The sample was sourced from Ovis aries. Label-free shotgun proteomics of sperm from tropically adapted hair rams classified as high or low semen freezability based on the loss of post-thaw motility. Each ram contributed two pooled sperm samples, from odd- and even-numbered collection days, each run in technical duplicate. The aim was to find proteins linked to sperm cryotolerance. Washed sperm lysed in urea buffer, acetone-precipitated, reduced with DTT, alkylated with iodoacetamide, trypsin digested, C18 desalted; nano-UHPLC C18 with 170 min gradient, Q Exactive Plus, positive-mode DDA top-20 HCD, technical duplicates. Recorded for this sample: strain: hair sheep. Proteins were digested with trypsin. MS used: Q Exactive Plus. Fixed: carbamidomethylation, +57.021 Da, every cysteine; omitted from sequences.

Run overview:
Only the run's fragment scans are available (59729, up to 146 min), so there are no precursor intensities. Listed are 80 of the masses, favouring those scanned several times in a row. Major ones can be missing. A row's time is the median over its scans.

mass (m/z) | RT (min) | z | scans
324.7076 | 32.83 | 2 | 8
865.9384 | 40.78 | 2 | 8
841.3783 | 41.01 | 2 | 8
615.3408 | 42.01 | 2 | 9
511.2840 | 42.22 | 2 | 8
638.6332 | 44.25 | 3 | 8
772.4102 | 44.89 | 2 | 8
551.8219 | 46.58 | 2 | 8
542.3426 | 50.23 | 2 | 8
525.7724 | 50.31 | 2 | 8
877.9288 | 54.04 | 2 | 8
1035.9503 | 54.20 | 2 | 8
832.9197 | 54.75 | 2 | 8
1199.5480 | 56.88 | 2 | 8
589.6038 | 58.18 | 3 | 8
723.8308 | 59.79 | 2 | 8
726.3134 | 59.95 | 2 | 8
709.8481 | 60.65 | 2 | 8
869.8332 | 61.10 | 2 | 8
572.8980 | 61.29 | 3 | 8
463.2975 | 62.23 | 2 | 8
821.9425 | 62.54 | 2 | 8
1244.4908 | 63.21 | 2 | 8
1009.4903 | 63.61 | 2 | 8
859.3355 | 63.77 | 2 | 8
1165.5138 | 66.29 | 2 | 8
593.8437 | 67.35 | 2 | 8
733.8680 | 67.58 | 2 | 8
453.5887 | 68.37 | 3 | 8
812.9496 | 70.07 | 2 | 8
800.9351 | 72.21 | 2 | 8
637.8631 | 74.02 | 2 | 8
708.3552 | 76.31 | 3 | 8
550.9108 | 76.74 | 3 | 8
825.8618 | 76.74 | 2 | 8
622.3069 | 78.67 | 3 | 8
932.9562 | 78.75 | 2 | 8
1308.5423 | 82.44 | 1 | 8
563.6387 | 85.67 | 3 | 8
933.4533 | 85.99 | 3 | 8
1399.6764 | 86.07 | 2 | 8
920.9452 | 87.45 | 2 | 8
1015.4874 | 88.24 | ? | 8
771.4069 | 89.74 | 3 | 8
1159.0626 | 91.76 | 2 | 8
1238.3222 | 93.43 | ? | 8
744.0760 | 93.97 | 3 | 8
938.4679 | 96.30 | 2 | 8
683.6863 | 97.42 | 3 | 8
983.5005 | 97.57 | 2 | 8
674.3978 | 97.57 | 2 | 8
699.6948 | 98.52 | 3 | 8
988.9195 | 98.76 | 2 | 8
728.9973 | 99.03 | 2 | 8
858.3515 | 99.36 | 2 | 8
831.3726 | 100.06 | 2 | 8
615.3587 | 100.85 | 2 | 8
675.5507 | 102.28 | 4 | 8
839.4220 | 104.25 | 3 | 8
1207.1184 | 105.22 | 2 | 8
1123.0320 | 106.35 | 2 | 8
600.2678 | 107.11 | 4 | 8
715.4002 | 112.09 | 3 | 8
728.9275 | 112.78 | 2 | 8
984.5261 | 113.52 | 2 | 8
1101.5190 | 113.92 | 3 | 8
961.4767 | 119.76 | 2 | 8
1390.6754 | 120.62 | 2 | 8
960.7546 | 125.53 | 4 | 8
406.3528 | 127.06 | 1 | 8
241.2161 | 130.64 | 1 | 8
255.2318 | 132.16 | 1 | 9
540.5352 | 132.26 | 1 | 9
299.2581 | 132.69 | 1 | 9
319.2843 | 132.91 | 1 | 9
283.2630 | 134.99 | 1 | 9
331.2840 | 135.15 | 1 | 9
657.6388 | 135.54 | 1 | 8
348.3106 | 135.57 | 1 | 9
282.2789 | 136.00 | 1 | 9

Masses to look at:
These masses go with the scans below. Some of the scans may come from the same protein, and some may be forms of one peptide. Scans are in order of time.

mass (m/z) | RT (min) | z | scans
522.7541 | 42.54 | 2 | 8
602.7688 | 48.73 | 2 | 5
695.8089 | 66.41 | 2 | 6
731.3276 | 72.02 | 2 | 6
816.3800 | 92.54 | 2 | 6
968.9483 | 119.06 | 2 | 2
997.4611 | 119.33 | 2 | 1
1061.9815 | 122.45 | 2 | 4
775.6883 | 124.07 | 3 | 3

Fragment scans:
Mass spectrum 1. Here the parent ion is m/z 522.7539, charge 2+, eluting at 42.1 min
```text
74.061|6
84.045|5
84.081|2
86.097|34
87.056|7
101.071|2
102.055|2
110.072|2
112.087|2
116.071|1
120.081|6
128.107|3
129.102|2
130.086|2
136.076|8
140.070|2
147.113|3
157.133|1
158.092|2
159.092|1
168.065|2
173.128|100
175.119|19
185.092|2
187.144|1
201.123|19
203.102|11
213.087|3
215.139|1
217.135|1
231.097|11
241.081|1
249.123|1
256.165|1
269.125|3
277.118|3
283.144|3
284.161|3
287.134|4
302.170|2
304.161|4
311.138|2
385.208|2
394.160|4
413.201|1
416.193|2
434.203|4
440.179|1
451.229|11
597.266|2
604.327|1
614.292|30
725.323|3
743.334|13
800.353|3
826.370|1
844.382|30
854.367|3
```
Best hit: SLTEYFER
Match probability: 99%
Peak annotations: T immonium = 74.061, E-H2O immonium = 84.045, L/I immonium = 86.097, E immonium = 102.055, R-NH3 immonium = 112.087, F immonium = 120.081, Y immonium = 136.076, y1-NH3 = 158.092, a2 = 173.128, y1 = 175.119, int. LT-CO = 187.144, b2 = 201.123, int. TE-CO = 203.102, int. TE-H2O = 213.087, int. LT = 215.139, int. TE = 231.097, int. FE-CO = 249.123, int. FE = 277.118, int. YF-CO = 283.144, b3-H2O = 284.161, y2-NH3 = 287.134, b3 = 302.170, y2 = 304.161, int. YF = 311.138, int. TEY = 394.160, b4-H2O = 413.201, y3-NH3 = 434.203, int. EYF = 440.179, y3 = 451.229, y4-NH3 = 597.266, y4 = 614.292, y5-H2O = 725.323, y5 = 743.334, y6-H2O = 826.370, y6 = 844.382

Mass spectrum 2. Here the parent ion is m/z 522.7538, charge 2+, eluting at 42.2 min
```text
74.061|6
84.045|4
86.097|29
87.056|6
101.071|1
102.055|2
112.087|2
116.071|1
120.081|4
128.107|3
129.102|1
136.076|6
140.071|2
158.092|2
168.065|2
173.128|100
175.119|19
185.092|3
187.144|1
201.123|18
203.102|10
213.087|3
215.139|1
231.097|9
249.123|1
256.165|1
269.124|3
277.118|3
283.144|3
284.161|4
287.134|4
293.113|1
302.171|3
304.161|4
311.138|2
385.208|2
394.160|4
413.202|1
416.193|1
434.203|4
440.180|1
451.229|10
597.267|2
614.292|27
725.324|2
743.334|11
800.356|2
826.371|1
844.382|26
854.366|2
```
The same precursor as scan 1 and at about the same time. Shared peaks include scan 1's b2, b3, y1, y2, y3, y4, y5 and y6.
Best hit: SLTEYFER
Match probability: 99%
Peak annotations: T immonium = 74.061, E-H2O immonium = 84.045, L/I immonium = 86.097, E immonium = 102.055, R-NH3 immonium = 112.087, F immonium = 120.081, Y immonium = 136.076, y1-NH3 = 158.092, a2 = 173.128, y1 = 175.119, int. LT-CO = 187.144, b2 = 201.123, int. TE-CO = 203.102, int. TE-H2O = 213.087, int. LT = 215.139, int. TE = 231.097, int. FE-CO = 249.123, int. FE = 277.118, int. YF-CO = 283.144, b3-H2O = 284.161, y2-NH3 = 287.134, int. EY = 293.113, b3 = 302.171, y2 = 304.161, int. YF = 311.138, int. TEY = 394.160, b4-H2O = 413.202, y3-NH3 = 434.203, int. EYF = 440.180, y3 = 451.229, y4-NH3 = 597.267, y4 = 614.292, y5-H2O = 725.324, y5 = 743.334, y6-H2O = 826.371, y6 = 844.382

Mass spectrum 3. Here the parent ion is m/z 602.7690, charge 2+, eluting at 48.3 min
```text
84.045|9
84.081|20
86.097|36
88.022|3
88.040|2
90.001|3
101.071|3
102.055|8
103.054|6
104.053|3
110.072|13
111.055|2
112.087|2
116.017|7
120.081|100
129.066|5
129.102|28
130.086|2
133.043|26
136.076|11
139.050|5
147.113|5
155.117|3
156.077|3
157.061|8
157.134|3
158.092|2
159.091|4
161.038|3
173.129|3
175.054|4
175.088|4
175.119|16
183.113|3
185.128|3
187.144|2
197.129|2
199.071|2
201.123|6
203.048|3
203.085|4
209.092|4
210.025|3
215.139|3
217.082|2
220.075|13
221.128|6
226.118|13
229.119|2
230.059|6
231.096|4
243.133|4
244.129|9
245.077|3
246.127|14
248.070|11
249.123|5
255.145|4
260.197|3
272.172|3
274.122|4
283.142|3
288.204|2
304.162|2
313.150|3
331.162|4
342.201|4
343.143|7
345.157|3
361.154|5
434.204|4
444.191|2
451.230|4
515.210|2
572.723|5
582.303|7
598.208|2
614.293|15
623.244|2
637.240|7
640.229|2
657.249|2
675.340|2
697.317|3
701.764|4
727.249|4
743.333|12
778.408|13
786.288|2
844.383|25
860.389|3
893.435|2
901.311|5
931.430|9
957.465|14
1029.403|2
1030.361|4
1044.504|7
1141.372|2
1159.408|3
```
Relative to scan 1, this peptide measures about 160.03 Da heavier. The peaks in common include scan 1's y1, y2, y3, y4, y5 and y6. Moved by the same mass: scan 1's b2 to 361.154 (b3 here).
Best hit: CSLTEYFER
Match probability: 99%
Peak annotations: E-H2O immonium = 84.045, L/I immonium = 86.097, E immonium = 102.055, R-NH3 immonium = 112.087, F immonium = 120.081, a1 = 133.043, Y immonium = 136.076, y1-NH3 = 158.092, int. SL-CO = 173.129, y1 = 175.119, int. SL-H2O = 183.113, int. LT-CO = 187.144, int. LT-H2O = 197.129, int. SL = 201.123, int. LT = 215.139, a2 = 220.075, b2-H2O = 230.059, int. TE = 231.096, b2 = 248.070, y2 = 304.162, b3-H2O = 343.143, b3 = 361.154, y3-NH3 = 434.204, b4-H2O = 444.191, y3 = 451.230, y4 = 614.293, y5 = 743.333, y6 = 844.383, y7 = 957.465, y8 = 1044.504

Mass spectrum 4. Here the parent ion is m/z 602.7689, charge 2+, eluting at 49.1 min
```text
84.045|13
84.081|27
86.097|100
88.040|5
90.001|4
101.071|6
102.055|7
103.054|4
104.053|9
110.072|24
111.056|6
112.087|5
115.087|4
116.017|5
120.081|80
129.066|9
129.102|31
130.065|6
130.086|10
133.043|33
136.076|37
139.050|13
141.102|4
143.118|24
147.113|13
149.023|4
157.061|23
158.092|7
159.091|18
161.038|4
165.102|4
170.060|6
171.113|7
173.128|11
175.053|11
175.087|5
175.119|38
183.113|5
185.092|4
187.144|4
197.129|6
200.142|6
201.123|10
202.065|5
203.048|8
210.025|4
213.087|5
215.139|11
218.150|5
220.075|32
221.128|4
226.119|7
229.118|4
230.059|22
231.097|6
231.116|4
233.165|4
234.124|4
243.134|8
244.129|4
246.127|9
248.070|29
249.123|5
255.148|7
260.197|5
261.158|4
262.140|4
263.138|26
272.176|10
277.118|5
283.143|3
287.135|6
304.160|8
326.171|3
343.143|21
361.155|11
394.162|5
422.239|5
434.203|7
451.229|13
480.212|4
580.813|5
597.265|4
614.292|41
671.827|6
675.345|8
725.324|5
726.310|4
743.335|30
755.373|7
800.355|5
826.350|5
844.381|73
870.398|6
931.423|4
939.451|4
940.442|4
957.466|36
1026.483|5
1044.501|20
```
The same precursor as scan 3. Shared peaks include that scan's y1, y2, y3, y4, y5, y6, y7 and y8.
Best hit: CSLTEYFER
Match probability: 99%
Peak annotations: E-H2O immonium = 84.045, L/I immonium = 86.097, E immonium = 102.055, R-NH3 immonium = 112.087, F immonium = 120.081, a1 = 133.043, Y immonium = 136.076, y1-NH3 = 158.092, int. SL-CO = 173.128, y1 = 175.119, int. SL-H2O = 183.113, int. LT-CO = 187.144, int. LT-H2O = 197.129, int. SL = 201.123, int. TE-H2O = 213.087, int. LT = 215.139, a2 = 220.075, b2-H2O = 230.059, int. TE = 231.097, b2 = 248.070, int. FE-CO = 249.123, int. FE = 277.118, y2-NH3 = 287.135, y2 = 304.160, b3-H2O = 343.143, b3 = 361.155, int. TEY = 394.162, y3-NH3 = 434.203, y3 = 451.229, y4-NH3 = 597.265, y4 = 614.292, y5-H2O = 725.324, y5-NH3 = 726.310, y5 = 743.335, y6 = 844.381, y7-H2O = 939.451, y7-NH3 = 940.442, y7 = 957.466, y8-H2O = 1026.483, y8 = 1044.501

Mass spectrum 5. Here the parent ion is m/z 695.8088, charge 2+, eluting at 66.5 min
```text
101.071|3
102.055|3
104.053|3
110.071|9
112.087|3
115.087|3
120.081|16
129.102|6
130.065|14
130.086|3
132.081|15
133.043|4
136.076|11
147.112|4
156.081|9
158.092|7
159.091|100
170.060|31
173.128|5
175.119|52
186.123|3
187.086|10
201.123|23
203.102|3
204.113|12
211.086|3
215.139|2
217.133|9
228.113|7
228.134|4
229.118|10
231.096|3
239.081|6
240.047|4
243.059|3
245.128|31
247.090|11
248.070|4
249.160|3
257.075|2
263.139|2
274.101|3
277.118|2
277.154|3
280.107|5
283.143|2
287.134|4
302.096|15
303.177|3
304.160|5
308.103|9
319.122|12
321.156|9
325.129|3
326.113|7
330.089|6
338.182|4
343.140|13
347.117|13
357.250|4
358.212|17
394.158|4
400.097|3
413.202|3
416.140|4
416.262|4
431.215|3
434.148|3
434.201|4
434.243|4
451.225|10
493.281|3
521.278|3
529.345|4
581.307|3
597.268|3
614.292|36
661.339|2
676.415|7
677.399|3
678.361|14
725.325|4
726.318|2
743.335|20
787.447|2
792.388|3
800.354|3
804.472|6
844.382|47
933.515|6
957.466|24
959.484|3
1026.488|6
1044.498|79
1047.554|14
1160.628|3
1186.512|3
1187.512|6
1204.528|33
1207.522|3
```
Against scan 3, the neutral mass is about 186.08 Da heavier. The peaks in common include scan 3's y1, y2, y3, y4, y5, y6, y7 and y8. Shifted by that mass: scan 3's b2 to 434.148 (b3 here).
Best hit: WCSLTEYFER
Match probability: 99%
Peak annotations: E immonium = 102.055, R-NH3 immonium = 112.087, F immonium = 120.081, C(cam) immonium = 133.043, Y immonium = 136.076, y1-NH3 = 158.092, W immonium = 159.091, int. SL-CO = 173.128, y1 = 175.119, int. SL = 201.123, int. TE-CO = 203.102, int. LT = 215.139, int. TE = 231.096, int. CS = 248.070, int. FE = 277.118, y2-NH3 = 287.134, y2 = 304.160, a2 = 319.122, b2 = 347.117, int. TEY = 394.158, b3-H2O = 416.140, int. SLTE = 431.215, b3 = 434.148, y3-NH3 = 434.201, y3 = 451.225, y4-NH3 = 597.268, y4 = 614.292, y5-H2O = 725.325, y5 = 743.335, y6 = 844.382, y7 = 957.466, y8-H2O = 1026.488, y8 = 1044.498, y9-H2O = 1186.512, y9-NH3 = 1187.512, y9 = 1204.528

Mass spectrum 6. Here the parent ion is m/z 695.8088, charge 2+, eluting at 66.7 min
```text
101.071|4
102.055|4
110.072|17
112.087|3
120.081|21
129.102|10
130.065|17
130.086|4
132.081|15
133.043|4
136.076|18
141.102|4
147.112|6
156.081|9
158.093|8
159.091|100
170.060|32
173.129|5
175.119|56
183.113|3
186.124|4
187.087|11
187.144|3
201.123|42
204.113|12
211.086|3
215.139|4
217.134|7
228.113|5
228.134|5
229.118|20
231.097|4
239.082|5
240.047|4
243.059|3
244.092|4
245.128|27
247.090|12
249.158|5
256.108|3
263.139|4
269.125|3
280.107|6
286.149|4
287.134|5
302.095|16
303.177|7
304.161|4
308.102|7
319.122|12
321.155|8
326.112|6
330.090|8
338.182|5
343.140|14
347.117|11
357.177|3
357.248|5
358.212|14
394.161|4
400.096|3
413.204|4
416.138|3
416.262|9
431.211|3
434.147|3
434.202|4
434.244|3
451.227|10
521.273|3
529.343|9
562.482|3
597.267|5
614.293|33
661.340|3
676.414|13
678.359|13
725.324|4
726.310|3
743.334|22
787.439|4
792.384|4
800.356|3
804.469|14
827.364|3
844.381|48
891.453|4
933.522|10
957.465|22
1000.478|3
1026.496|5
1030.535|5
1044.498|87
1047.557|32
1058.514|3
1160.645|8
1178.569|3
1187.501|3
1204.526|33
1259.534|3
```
The same precursor as scan 5 and at about the same time. Shared peaks include that scan's y2, y3, y4, y5, y6, y7, y8 and y9.
Best hit: WCSLTEYFER
Match probability: 99%
Peak annotations: E immonium = 102.055, R-NH3 immonium = 112.087, F immonium = 120.081, C(cam) immonium = 133.043, Y immonium = 136.076, y1-NH3 = 158.093, W immonium = 159.091, int. SL-CO = 173.129, y1 = 175.119, int. SL-H2O = 183.113, int. LT-CO = 187.144, int. SL = 201.123, int. LT = 215.139, int. TE = 231.097, y2-H2O = 286.149, y2-NH3 = 287.134, y2 = 304.161, a2 = 319.122, b2 = 347.117, int. TEY = 394.161, b3-H2O = 416.138, int. SLTE = 431.211, b3 = 434.147, y3-NH3 = 434.202, y3 = 451.227, y4-NH3 = 597.267, y4 = 614.293, y5-H2O = 725.324, y5-NH3 = 726.310, y5 = 743.334, y6 = 844.381, y7 = 957.465, y8-H2O = 1026.496, y8 = 1044.498, y9-NH3 = 1187.501, y9 = 1204.526

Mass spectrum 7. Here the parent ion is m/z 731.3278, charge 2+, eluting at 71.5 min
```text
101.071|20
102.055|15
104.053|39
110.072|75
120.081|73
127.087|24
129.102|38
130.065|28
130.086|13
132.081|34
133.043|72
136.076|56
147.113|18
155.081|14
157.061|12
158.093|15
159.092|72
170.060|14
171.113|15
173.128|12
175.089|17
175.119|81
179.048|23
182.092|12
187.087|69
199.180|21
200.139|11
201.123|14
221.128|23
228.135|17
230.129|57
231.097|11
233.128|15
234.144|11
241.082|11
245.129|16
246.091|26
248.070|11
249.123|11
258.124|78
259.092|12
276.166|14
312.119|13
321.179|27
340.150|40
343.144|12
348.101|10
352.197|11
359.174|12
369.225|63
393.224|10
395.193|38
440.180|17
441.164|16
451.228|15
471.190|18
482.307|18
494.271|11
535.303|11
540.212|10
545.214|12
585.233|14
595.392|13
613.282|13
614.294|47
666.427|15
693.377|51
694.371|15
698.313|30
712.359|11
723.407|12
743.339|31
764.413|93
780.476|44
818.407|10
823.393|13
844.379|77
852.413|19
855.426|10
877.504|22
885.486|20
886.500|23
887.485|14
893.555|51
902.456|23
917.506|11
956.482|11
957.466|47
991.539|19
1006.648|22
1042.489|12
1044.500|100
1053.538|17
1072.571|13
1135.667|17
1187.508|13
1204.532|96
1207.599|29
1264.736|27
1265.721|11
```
Compared with scan 5, the neutral mass is about 71.04 Da heavier. The peaks in common include scan 5's y1, y3, y4, y5, y6, y7, y8 and y9.
Best hit: AWCSLTEYFER
Match probability: 99%
Peak annotations: E immonium = 102.055, F immonium = 120.081, C(cam) immonium = 133.043, Y immonium = 136.076, y1-NH3 = 158.093, W immonium = 159.092, y1 = 175.119, a2 = 230.129, b2 = 258.124, int. EYF = 440.180, y3 = 451.228, y4 = 614.294, y5 = 743.339, y6 = 844.379, y7 = 957.466, y8 = 1044.500, y9-NH3 = 1187.508, y9 = 1204.532

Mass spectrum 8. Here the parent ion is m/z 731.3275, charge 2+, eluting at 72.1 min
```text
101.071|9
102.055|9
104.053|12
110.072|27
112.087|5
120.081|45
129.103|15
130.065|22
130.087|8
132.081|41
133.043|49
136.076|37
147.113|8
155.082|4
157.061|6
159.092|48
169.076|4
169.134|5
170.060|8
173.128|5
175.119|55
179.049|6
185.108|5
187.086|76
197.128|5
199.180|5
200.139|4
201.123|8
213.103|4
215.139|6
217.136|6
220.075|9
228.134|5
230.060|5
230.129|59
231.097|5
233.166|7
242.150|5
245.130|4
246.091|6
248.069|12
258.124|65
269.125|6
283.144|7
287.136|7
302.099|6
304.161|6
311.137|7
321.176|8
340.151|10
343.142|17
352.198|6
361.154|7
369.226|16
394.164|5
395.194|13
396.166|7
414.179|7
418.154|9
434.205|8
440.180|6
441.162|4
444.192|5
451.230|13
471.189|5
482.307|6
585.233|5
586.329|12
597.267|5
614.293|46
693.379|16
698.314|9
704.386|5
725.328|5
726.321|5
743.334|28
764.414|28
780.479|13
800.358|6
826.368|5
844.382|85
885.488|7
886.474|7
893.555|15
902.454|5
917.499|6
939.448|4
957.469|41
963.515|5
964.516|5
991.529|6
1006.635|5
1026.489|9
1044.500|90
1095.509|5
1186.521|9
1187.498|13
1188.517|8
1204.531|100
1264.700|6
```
Same precursor as scan 7. Shared peaks include that scan's y1, y3, y4, y5, y6, y7, y8 and y9.
Best hit: AWCSLTEYFER
Match probability: 99%
Peak annotations: E immonium = 102.055, R-NH3 immonium = 112.087, F immonium = 120.081, C(cam) immonium = 133.043, Y immonium = 136.076, W immonium = 159.092, int. SL-CO = 173.128, y1 = 175.119, int. LT-H2O = 197.128, int. SL = 201.123, int. LT = 215.139, int. CS-CO = 220.075, int. CS-H2O = 230.060, a2 = 230.129, int. TE = 231.097, int. CS = 248.069, b2 = 258.124, int. YF-CO = 283.144, y2-NH3 = 287.136, y2 = 304.161, int. YF = 311.137, int. CSL-H2O = 343.142, int. CSL = 361.154, int. TEY = 394.164, y6-NH3^2+ = 414.179, b3 = 418.154, y3-NH3 = 434.205, int. EYF = 440.180, y3 = 451.230, y4-NH3 = 597.267, y4 = 614.293, y5-H2O = 725.328, y5 = 743.334, y6-H2O = 826.368, y6 = 844.382, y7-H2O = 939.448, y7 = 957.469, y8-H2O = 1026.489, y8 = 1044.500, y9-H2O = 1186.521, y9-NH3 = 1187.498, y9 = 1204.531

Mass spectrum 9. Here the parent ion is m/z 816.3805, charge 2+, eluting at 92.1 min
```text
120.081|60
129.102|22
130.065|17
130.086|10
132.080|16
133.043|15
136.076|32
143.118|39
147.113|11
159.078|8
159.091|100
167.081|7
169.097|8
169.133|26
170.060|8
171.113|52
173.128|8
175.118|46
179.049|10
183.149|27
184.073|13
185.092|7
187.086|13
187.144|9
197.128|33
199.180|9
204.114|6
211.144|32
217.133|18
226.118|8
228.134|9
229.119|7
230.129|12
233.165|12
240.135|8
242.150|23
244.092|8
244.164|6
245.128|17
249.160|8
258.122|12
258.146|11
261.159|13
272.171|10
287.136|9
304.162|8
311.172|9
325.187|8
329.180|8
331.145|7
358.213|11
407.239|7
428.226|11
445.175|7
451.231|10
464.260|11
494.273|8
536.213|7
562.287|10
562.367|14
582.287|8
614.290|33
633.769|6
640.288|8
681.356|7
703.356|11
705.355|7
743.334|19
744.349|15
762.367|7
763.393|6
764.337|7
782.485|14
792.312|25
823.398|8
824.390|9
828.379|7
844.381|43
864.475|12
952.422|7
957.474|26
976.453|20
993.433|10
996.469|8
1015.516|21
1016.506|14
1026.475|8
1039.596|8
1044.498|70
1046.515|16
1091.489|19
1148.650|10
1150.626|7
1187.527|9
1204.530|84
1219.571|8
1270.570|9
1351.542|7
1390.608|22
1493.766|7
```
Relative to scan 7, the neutral mass is about 170.11 Da heavier. The peaks in common include scan 7's y1, y3, y4, y5, y6, y7, y8 and y9. Shifted by that mass: that scan's b2 to 428.226 (b4 here).
Best hit: GLAWCSLTEYFER
Match probability: 99%
Peak annotations: F immonium = 120.081, C(cam) immonium = 133.043, Y immonium = 136.076, a2 = 143.118, W immonium = 159.091, b2 = 171.113, y1 = 175.118, int. AW-CO = 230.129, b3 = 242.150, int. AW = 258.122, y2-NH3 = 287.136, y2 = 304.162, b4 = 428.226, y3 = 451.231, y4 = 614.290, y5 = 743.334, y6 = 844.381, y7 = 957.474, y8-H2O = 1026.475, y8 = 1044.498, y9 = 1204.530, y10 = 1390.608

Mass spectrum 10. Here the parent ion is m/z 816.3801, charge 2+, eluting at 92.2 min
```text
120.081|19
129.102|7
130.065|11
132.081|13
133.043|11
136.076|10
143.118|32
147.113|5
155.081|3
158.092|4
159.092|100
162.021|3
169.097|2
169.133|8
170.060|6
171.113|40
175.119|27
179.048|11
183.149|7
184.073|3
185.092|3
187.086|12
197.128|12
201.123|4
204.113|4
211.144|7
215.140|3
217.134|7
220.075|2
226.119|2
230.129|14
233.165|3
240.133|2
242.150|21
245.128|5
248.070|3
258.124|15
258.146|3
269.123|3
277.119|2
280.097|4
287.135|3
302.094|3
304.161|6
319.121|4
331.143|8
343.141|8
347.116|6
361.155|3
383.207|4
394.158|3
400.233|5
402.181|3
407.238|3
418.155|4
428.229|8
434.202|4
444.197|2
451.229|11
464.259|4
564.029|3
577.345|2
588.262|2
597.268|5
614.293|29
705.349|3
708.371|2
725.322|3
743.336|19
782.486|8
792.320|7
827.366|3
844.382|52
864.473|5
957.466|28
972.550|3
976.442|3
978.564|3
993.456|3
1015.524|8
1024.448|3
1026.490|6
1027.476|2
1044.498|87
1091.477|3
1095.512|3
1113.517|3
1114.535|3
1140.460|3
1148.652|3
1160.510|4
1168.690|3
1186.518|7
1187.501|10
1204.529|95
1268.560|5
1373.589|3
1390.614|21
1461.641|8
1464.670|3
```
The same precursor as scan 9 and at about the same time. Shared peaks include scan 9's y3, y4, y5, y6, y7, y8, y9 and y10.
Best hit: GLAWCSLTEYFER
Match probability: 99%
Peak annotations: F immonium = 120.081, C(cam) immonium = 133.043, Y immonium = 136.076, a2 = 143.118, y1-NH3 = 158.092, W immonium = 159.092, b2 = 171.113, y1 = 175.119, int. LT-H2O = 197.128, int. SL = 201.123, int. LT = 215.140, int. CS-CO = 220.075, int. AW-CO = 230.129, b3 = 242.150, int. CS = 248.070, int. AW = 258.124, int. FE = 277.119, y2-NH3 = 287.135, y2 = 304.161, int. WC-CO = 319.121, int. CSL-H2O = 343.141, int. WC = 347.116, int. CSL = 361.155, int. TEY = 394.158, a4 = 400.233, int. AWC = 418.155, b4 = 428.229, y3-NH3 = 434.202, y3 = 451.229, b5 = 588.262, y4-NH3 = 597.268, y4 = 614.293, y5-H2O = 725.322, y5 = 743.336, y6 = 844.382, y7 = 957.466, y8-H2O = 1026.490, y8-NH3 = 1027.476, y8 = 1044.498, y9-H2O = 1186.518, y9-NH3 = 1187.501, y9 = 1204.529, y10-NH3 = 1373.589, y10 = 1390.614, y11 = 1461.641

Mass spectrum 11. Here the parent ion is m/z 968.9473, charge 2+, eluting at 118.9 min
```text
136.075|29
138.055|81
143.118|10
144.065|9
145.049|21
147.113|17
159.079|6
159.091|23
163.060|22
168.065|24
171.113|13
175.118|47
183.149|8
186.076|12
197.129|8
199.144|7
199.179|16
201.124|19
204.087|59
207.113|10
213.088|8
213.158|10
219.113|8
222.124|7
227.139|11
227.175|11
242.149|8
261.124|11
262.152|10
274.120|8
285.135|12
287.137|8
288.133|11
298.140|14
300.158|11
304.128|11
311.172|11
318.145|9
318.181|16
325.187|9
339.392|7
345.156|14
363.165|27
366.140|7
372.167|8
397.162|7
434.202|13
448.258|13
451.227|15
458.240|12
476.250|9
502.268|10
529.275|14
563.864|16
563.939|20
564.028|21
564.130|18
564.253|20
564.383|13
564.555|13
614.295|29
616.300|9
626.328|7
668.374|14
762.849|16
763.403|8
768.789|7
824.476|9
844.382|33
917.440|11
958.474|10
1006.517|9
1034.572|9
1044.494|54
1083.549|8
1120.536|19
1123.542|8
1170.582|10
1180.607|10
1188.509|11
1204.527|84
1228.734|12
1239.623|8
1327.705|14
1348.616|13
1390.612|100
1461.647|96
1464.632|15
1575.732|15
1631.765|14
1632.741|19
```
Against scan 9, this peptide measures about 305.13 Da heavier. Shared peaks include that scan's y1, y3, y4, y6, y8, y9 and y10. Shifted by that mass: scan 9's b2 to 476.250 (b5 here).
Best hit: SAFGLAWCSLTEYFER
Match probability: 99%
Peak annotations: Y immonium = 136.075, b2 = 159.079, W immonium = 159.091, y1 = 175.118, int. GLA = 242.149, y2-NH3 = 287.137, b3-H2O = 288.133, int. FGL = 318.181, b4-H2O = 345.156, b4 = 363.165, y3-NH3 = 434.202, a5 = 448.258, y3 = 451.227, b5-H2O = 458.240, b5 = 476.250, b6-H2O = 529.275, y4 = 614.295, y6 = 844.382, y8 = 1044.494, y9 = 1204.527, y10 = 1390.612, y11 = 1461.647, y13 = 1631.765

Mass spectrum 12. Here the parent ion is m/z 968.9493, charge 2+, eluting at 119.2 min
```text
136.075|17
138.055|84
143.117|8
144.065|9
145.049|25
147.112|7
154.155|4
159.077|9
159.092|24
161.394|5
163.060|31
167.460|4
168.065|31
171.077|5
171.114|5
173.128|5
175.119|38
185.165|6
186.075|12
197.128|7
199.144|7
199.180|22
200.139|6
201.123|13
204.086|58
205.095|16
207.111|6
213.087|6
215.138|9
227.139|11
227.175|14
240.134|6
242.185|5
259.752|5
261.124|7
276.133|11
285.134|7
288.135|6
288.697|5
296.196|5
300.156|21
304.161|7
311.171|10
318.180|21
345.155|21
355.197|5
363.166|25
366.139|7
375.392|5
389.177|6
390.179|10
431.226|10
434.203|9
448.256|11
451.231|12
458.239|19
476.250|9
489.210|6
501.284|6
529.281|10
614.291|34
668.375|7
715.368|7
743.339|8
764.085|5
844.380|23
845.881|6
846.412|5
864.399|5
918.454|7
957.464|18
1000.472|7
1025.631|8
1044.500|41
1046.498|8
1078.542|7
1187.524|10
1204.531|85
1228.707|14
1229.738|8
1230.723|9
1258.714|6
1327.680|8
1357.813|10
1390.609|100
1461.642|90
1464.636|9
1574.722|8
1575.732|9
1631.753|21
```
Same precursor as scan 11 and at about the same time. The peaks in common include that scan's y3, y4, y6, y8, y9, y10, y11 and y13.
Best hit: SAFGLAWCSLTEYFER
Match probability: 99%
Peak annotations: Y immonium = 136.075, int. GL-CO = 143.117, b2 = 159.077, W immonium = 159.092, int. GL = 171.114, int. SL-CO = 173.128, y1 = 175.119, int. LT-H2O = 197.128, int. SL = 201.123, int. FG = 205.095, int. LT = 215.138, int. AFG = 276.133, b3-H2O = 288.135, y2 = 304.161, int. FGL = 318.180, b4-H2O = 345.155, b4 = 363.166, y3-NH3 = 434.203, a5 = 448.256, y3 = 451.231, b5-H2O = 458.239, b5 = 476.250, b6-H2O = 529.281, y4 = 614.291, y5 = 743.339, y6 = 844.380, y7 = 957.464, y8 = 1044.500, y9 = 1204.531, y10 = 1390.609, y11 = 1461.642, y12 = 1574.722, y12 13C = 1575.732, y13 = 1631.753

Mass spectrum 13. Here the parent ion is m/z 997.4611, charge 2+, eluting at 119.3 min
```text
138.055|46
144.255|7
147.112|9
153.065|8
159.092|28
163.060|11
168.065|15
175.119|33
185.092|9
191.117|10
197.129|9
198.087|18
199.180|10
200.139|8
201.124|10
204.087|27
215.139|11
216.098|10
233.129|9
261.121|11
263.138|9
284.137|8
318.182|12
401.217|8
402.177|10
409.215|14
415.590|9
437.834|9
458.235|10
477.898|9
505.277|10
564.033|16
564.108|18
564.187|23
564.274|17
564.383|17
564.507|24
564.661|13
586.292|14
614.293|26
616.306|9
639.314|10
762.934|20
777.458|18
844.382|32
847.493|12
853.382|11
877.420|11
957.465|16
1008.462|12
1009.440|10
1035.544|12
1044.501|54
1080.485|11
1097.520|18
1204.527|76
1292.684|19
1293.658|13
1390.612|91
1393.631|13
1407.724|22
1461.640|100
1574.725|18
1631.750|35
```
Compared with scan 12, the neutral mass is about 57.02 Da heavier. Shared peaks include that scan's y6, y7, y8, y9, y10, y11, y12 and y13. Moved by the same mass: that scan's b2 to 216.098 (b3 here).
Best hit: GSAFGLAWCSLTEYFER
Match probability: 99%
Peak annotations: W immonium = 159.092, y1 = 175.119, int. LT-H2O = 197.129, b3-H2O = 198.087, int. SL = 201.124, int. LT = 215.139, b3 = 216.098, int. FGL = 318.182, b5-H2O = 402.177, b7-H2O = 586.292, y4 = 614.293, y6 = 844.382, y7 = 957.465, y8 = 1044.501, y9 = 1204.527, y10 = 1390.612, y11 = 1461.640, y12 = 1574.725, y13 = 1631.750

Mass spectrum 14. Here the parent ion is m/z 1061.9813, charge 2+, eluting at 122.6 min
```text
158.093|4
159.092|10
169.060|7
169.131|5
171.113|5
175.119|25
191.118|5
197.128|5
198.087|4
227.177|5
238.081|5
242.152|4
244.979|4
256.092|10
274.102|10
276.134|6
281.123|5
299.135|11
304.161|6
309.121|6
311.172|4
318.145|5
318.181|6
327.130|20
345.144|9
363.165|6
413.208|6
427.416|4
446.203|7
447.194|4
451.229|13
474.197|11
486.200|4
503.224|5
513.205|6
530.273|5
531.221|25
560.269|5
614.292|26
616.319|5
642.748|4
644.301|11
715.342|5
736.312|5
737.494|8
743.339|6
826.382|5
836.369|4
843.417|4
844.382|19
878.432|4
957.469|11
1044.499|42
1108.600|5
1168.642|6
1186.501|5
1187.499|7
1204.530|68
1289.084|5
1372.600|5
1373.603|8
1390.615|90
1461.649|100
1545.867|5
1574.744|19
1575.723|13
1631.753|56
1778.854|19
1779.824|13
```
Against scan 13, this peptide measures about 129.04 Da heavier. Shared peaks include scan 13's y6, y7, y8, y9, y10, y11, y12 and y13. Shifted by that mass: scan 13's b3 to 345.144 (b4 here).
Best hit: EGSAFGLAWCSLTEYFER
Match probability: 99%
Peak annotations: y1-NH3 = 158.093, W immonium = 159.092, b2-H2O = 169.060, int. GL = 171.113, y1 = 175.119, int. GLA = 242.152, b3-H2O = 256.092, b3 = 274.102, int. AFG = 276.134, y2 = 304.161, int. FGL = 318.181, b4-H2O = 327.130, b4 = 345.144, int. GSAF = 363.165, y3 = 451.229, b5-H2O = 474.197, b6-H2O = 531.221, y4 = 614.292, b7-H2O = 644.301, b8-H2O = 715.342, y5 = 743.339, y6-H2O = 826.382, y6 = 844.382, y7 = 957.469, y8 = 1044.499, y9-H2O = 1186.501, y9-NH3 = 1187.499, y9 = 1204.530, y10-H2O = 1372.600, y10-NH3 = 1373.603, y10 = 1390.615, y11 = 1461.649, y12 = 1574.744, y13 = 1631.753

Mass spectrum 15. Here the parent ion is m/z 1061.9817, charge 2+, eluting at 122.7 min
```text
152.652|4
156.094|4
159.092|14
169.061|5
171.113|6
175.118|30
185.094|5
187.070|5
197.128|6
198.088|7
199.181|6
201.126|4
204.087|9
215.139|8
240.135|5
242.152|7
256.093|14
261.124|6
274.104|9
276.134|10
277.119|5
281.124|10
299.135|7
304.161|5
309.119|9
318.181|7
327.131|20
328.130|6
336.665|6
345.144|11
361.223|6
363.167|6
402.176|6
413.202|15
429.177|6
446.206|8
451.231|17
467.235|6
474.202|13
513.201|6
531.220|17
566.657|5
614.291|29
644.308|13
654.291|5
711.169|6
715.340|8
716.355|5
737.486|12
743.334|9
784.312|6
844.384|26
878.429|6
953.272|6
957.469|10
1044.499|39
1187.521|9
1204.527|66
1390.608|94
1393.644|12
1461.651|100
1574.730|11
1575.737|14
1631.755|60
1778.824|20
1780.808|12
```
Same precursor as scan 14 and at about the same time. The peaks in common include scan 14's y6, y7, y8, y9, y10, y11, y12 and y13.
Best hit: EGSAFGLAWCSLTEYFER
Match probability: 99%
Peak annotations: W immonium = 159.092, b2-H2O = 169.061, int. GL = 171.113, y1 = 175.118, b2 = 187.070, int. LT-H2O = 197.128, int. LT = 215.139, int. GLA = 242.152, b3-H2O = 256.093, b3 = 274.104, int. AFG = 276.134, int. FE = 277.119, y2 = 304.161, int. FGL = 318.181, b4-H2O = 327.131, b4 = 345.144, int. GSAF = 363.167, y3 = 451.231, b5-H2O = 474.202, b6-H2O = 531.220, y4 = 614.291, b7-H2O = 644.308, b8-H2O = 715.340, y5 = 743.334, y6 = 844.384, y7 = 957.469, y8 = 1044.499, y9 = 1204.527, y10 = 1390.608, y11 = 1461.651, y12 = 1574.730, y12 13C = 1575.737, y13 = 1631.755, y14 = 1778.824

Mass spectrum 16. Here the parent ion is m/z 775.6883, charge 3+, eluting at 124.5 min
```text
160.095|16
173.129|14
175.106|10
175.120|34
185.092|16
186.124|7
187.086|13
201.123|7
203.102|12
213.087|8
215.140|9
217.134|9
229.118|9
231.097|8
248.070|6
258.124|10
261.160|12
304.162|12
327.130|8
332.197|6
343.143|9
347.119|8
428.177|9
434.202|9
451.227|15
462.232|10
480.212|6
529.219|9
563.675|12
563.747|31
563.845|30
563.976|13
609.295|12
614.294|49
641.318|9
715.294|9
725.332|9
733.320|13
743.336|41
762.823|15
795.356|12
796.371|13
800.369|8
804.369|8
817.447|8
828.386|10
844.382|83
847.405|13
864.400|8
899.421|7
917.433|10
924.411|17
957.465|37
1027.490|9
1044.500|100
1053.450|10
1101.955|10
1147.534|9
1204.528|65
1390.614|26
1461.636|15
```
Relative to scan 15, the neutral mass is about 202.09 Da heavier. The peaks in common include that scan's y4, y5, y6, y7, y8, y9, y10 and y11.
Best hit: TTEGSAFGLAWCSLTEYFER
Match probability: 99%
Peak annotations: int. SL-CO = 173.129, a2 = 175.106, y1 = 175.120, b2-H2O = 185.092, int. SL = 201.123, b2 = 203.102, int. TE-H2O = 213.087, int. LT = 215.140, int. TE = 231.097, int. CS = 248.070, int. AW = 258.124, y2 = 304.162, int. WC = 347.119, y3-NH3 = 434.202, y3 = 451.227, b6-H2O = 529.219, y4 = 614.294, y5-H2O = 725.332, b8-H2O = 733.320, y5 = 743.336, y6 = 844.382, b9 = 864.400, b10-H2O = 917.433, y7 = 957.465, y8 = 1044.500, y9 = 1204.528, y10 = 1390.614, y11 = 1461.636

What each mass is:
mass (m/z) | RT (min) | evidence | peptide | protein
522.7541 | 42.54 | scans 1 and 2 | SLTEYFER | BSP5
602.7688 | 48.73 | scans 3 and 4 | CSLTEYFER | BSP5
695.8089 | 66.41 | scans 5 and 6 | WCSLTEYFER | BSP5
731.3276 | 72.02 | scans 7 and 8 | AWCSLTEYFER | BSP5
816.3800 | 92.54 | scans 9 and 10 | GLAWCSLTEYFER | BSP5
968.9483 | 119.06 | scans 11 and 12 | SAFGLAWCSLTEYFER | BSP5
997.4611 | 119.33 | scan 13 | GSAFGLAWCSLTEYFER | BSP5
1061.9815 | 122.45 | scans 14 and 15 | EGSAFGLAWCSLTEYFER | BSP5
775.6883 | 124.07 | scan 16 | TTEGSAFGLAWCSLTEYFER | BSP5

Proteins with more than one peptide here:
- Scans 1, 2, 3, 4, 5, 6, 7, 8, 9, 10, 11, 12, 13, 14, 15 and 16: 9 peptides of Binder of sperm 5 (BSP5, A0AC11CGR6). These scans cover residues 123-142 of its 152 residues.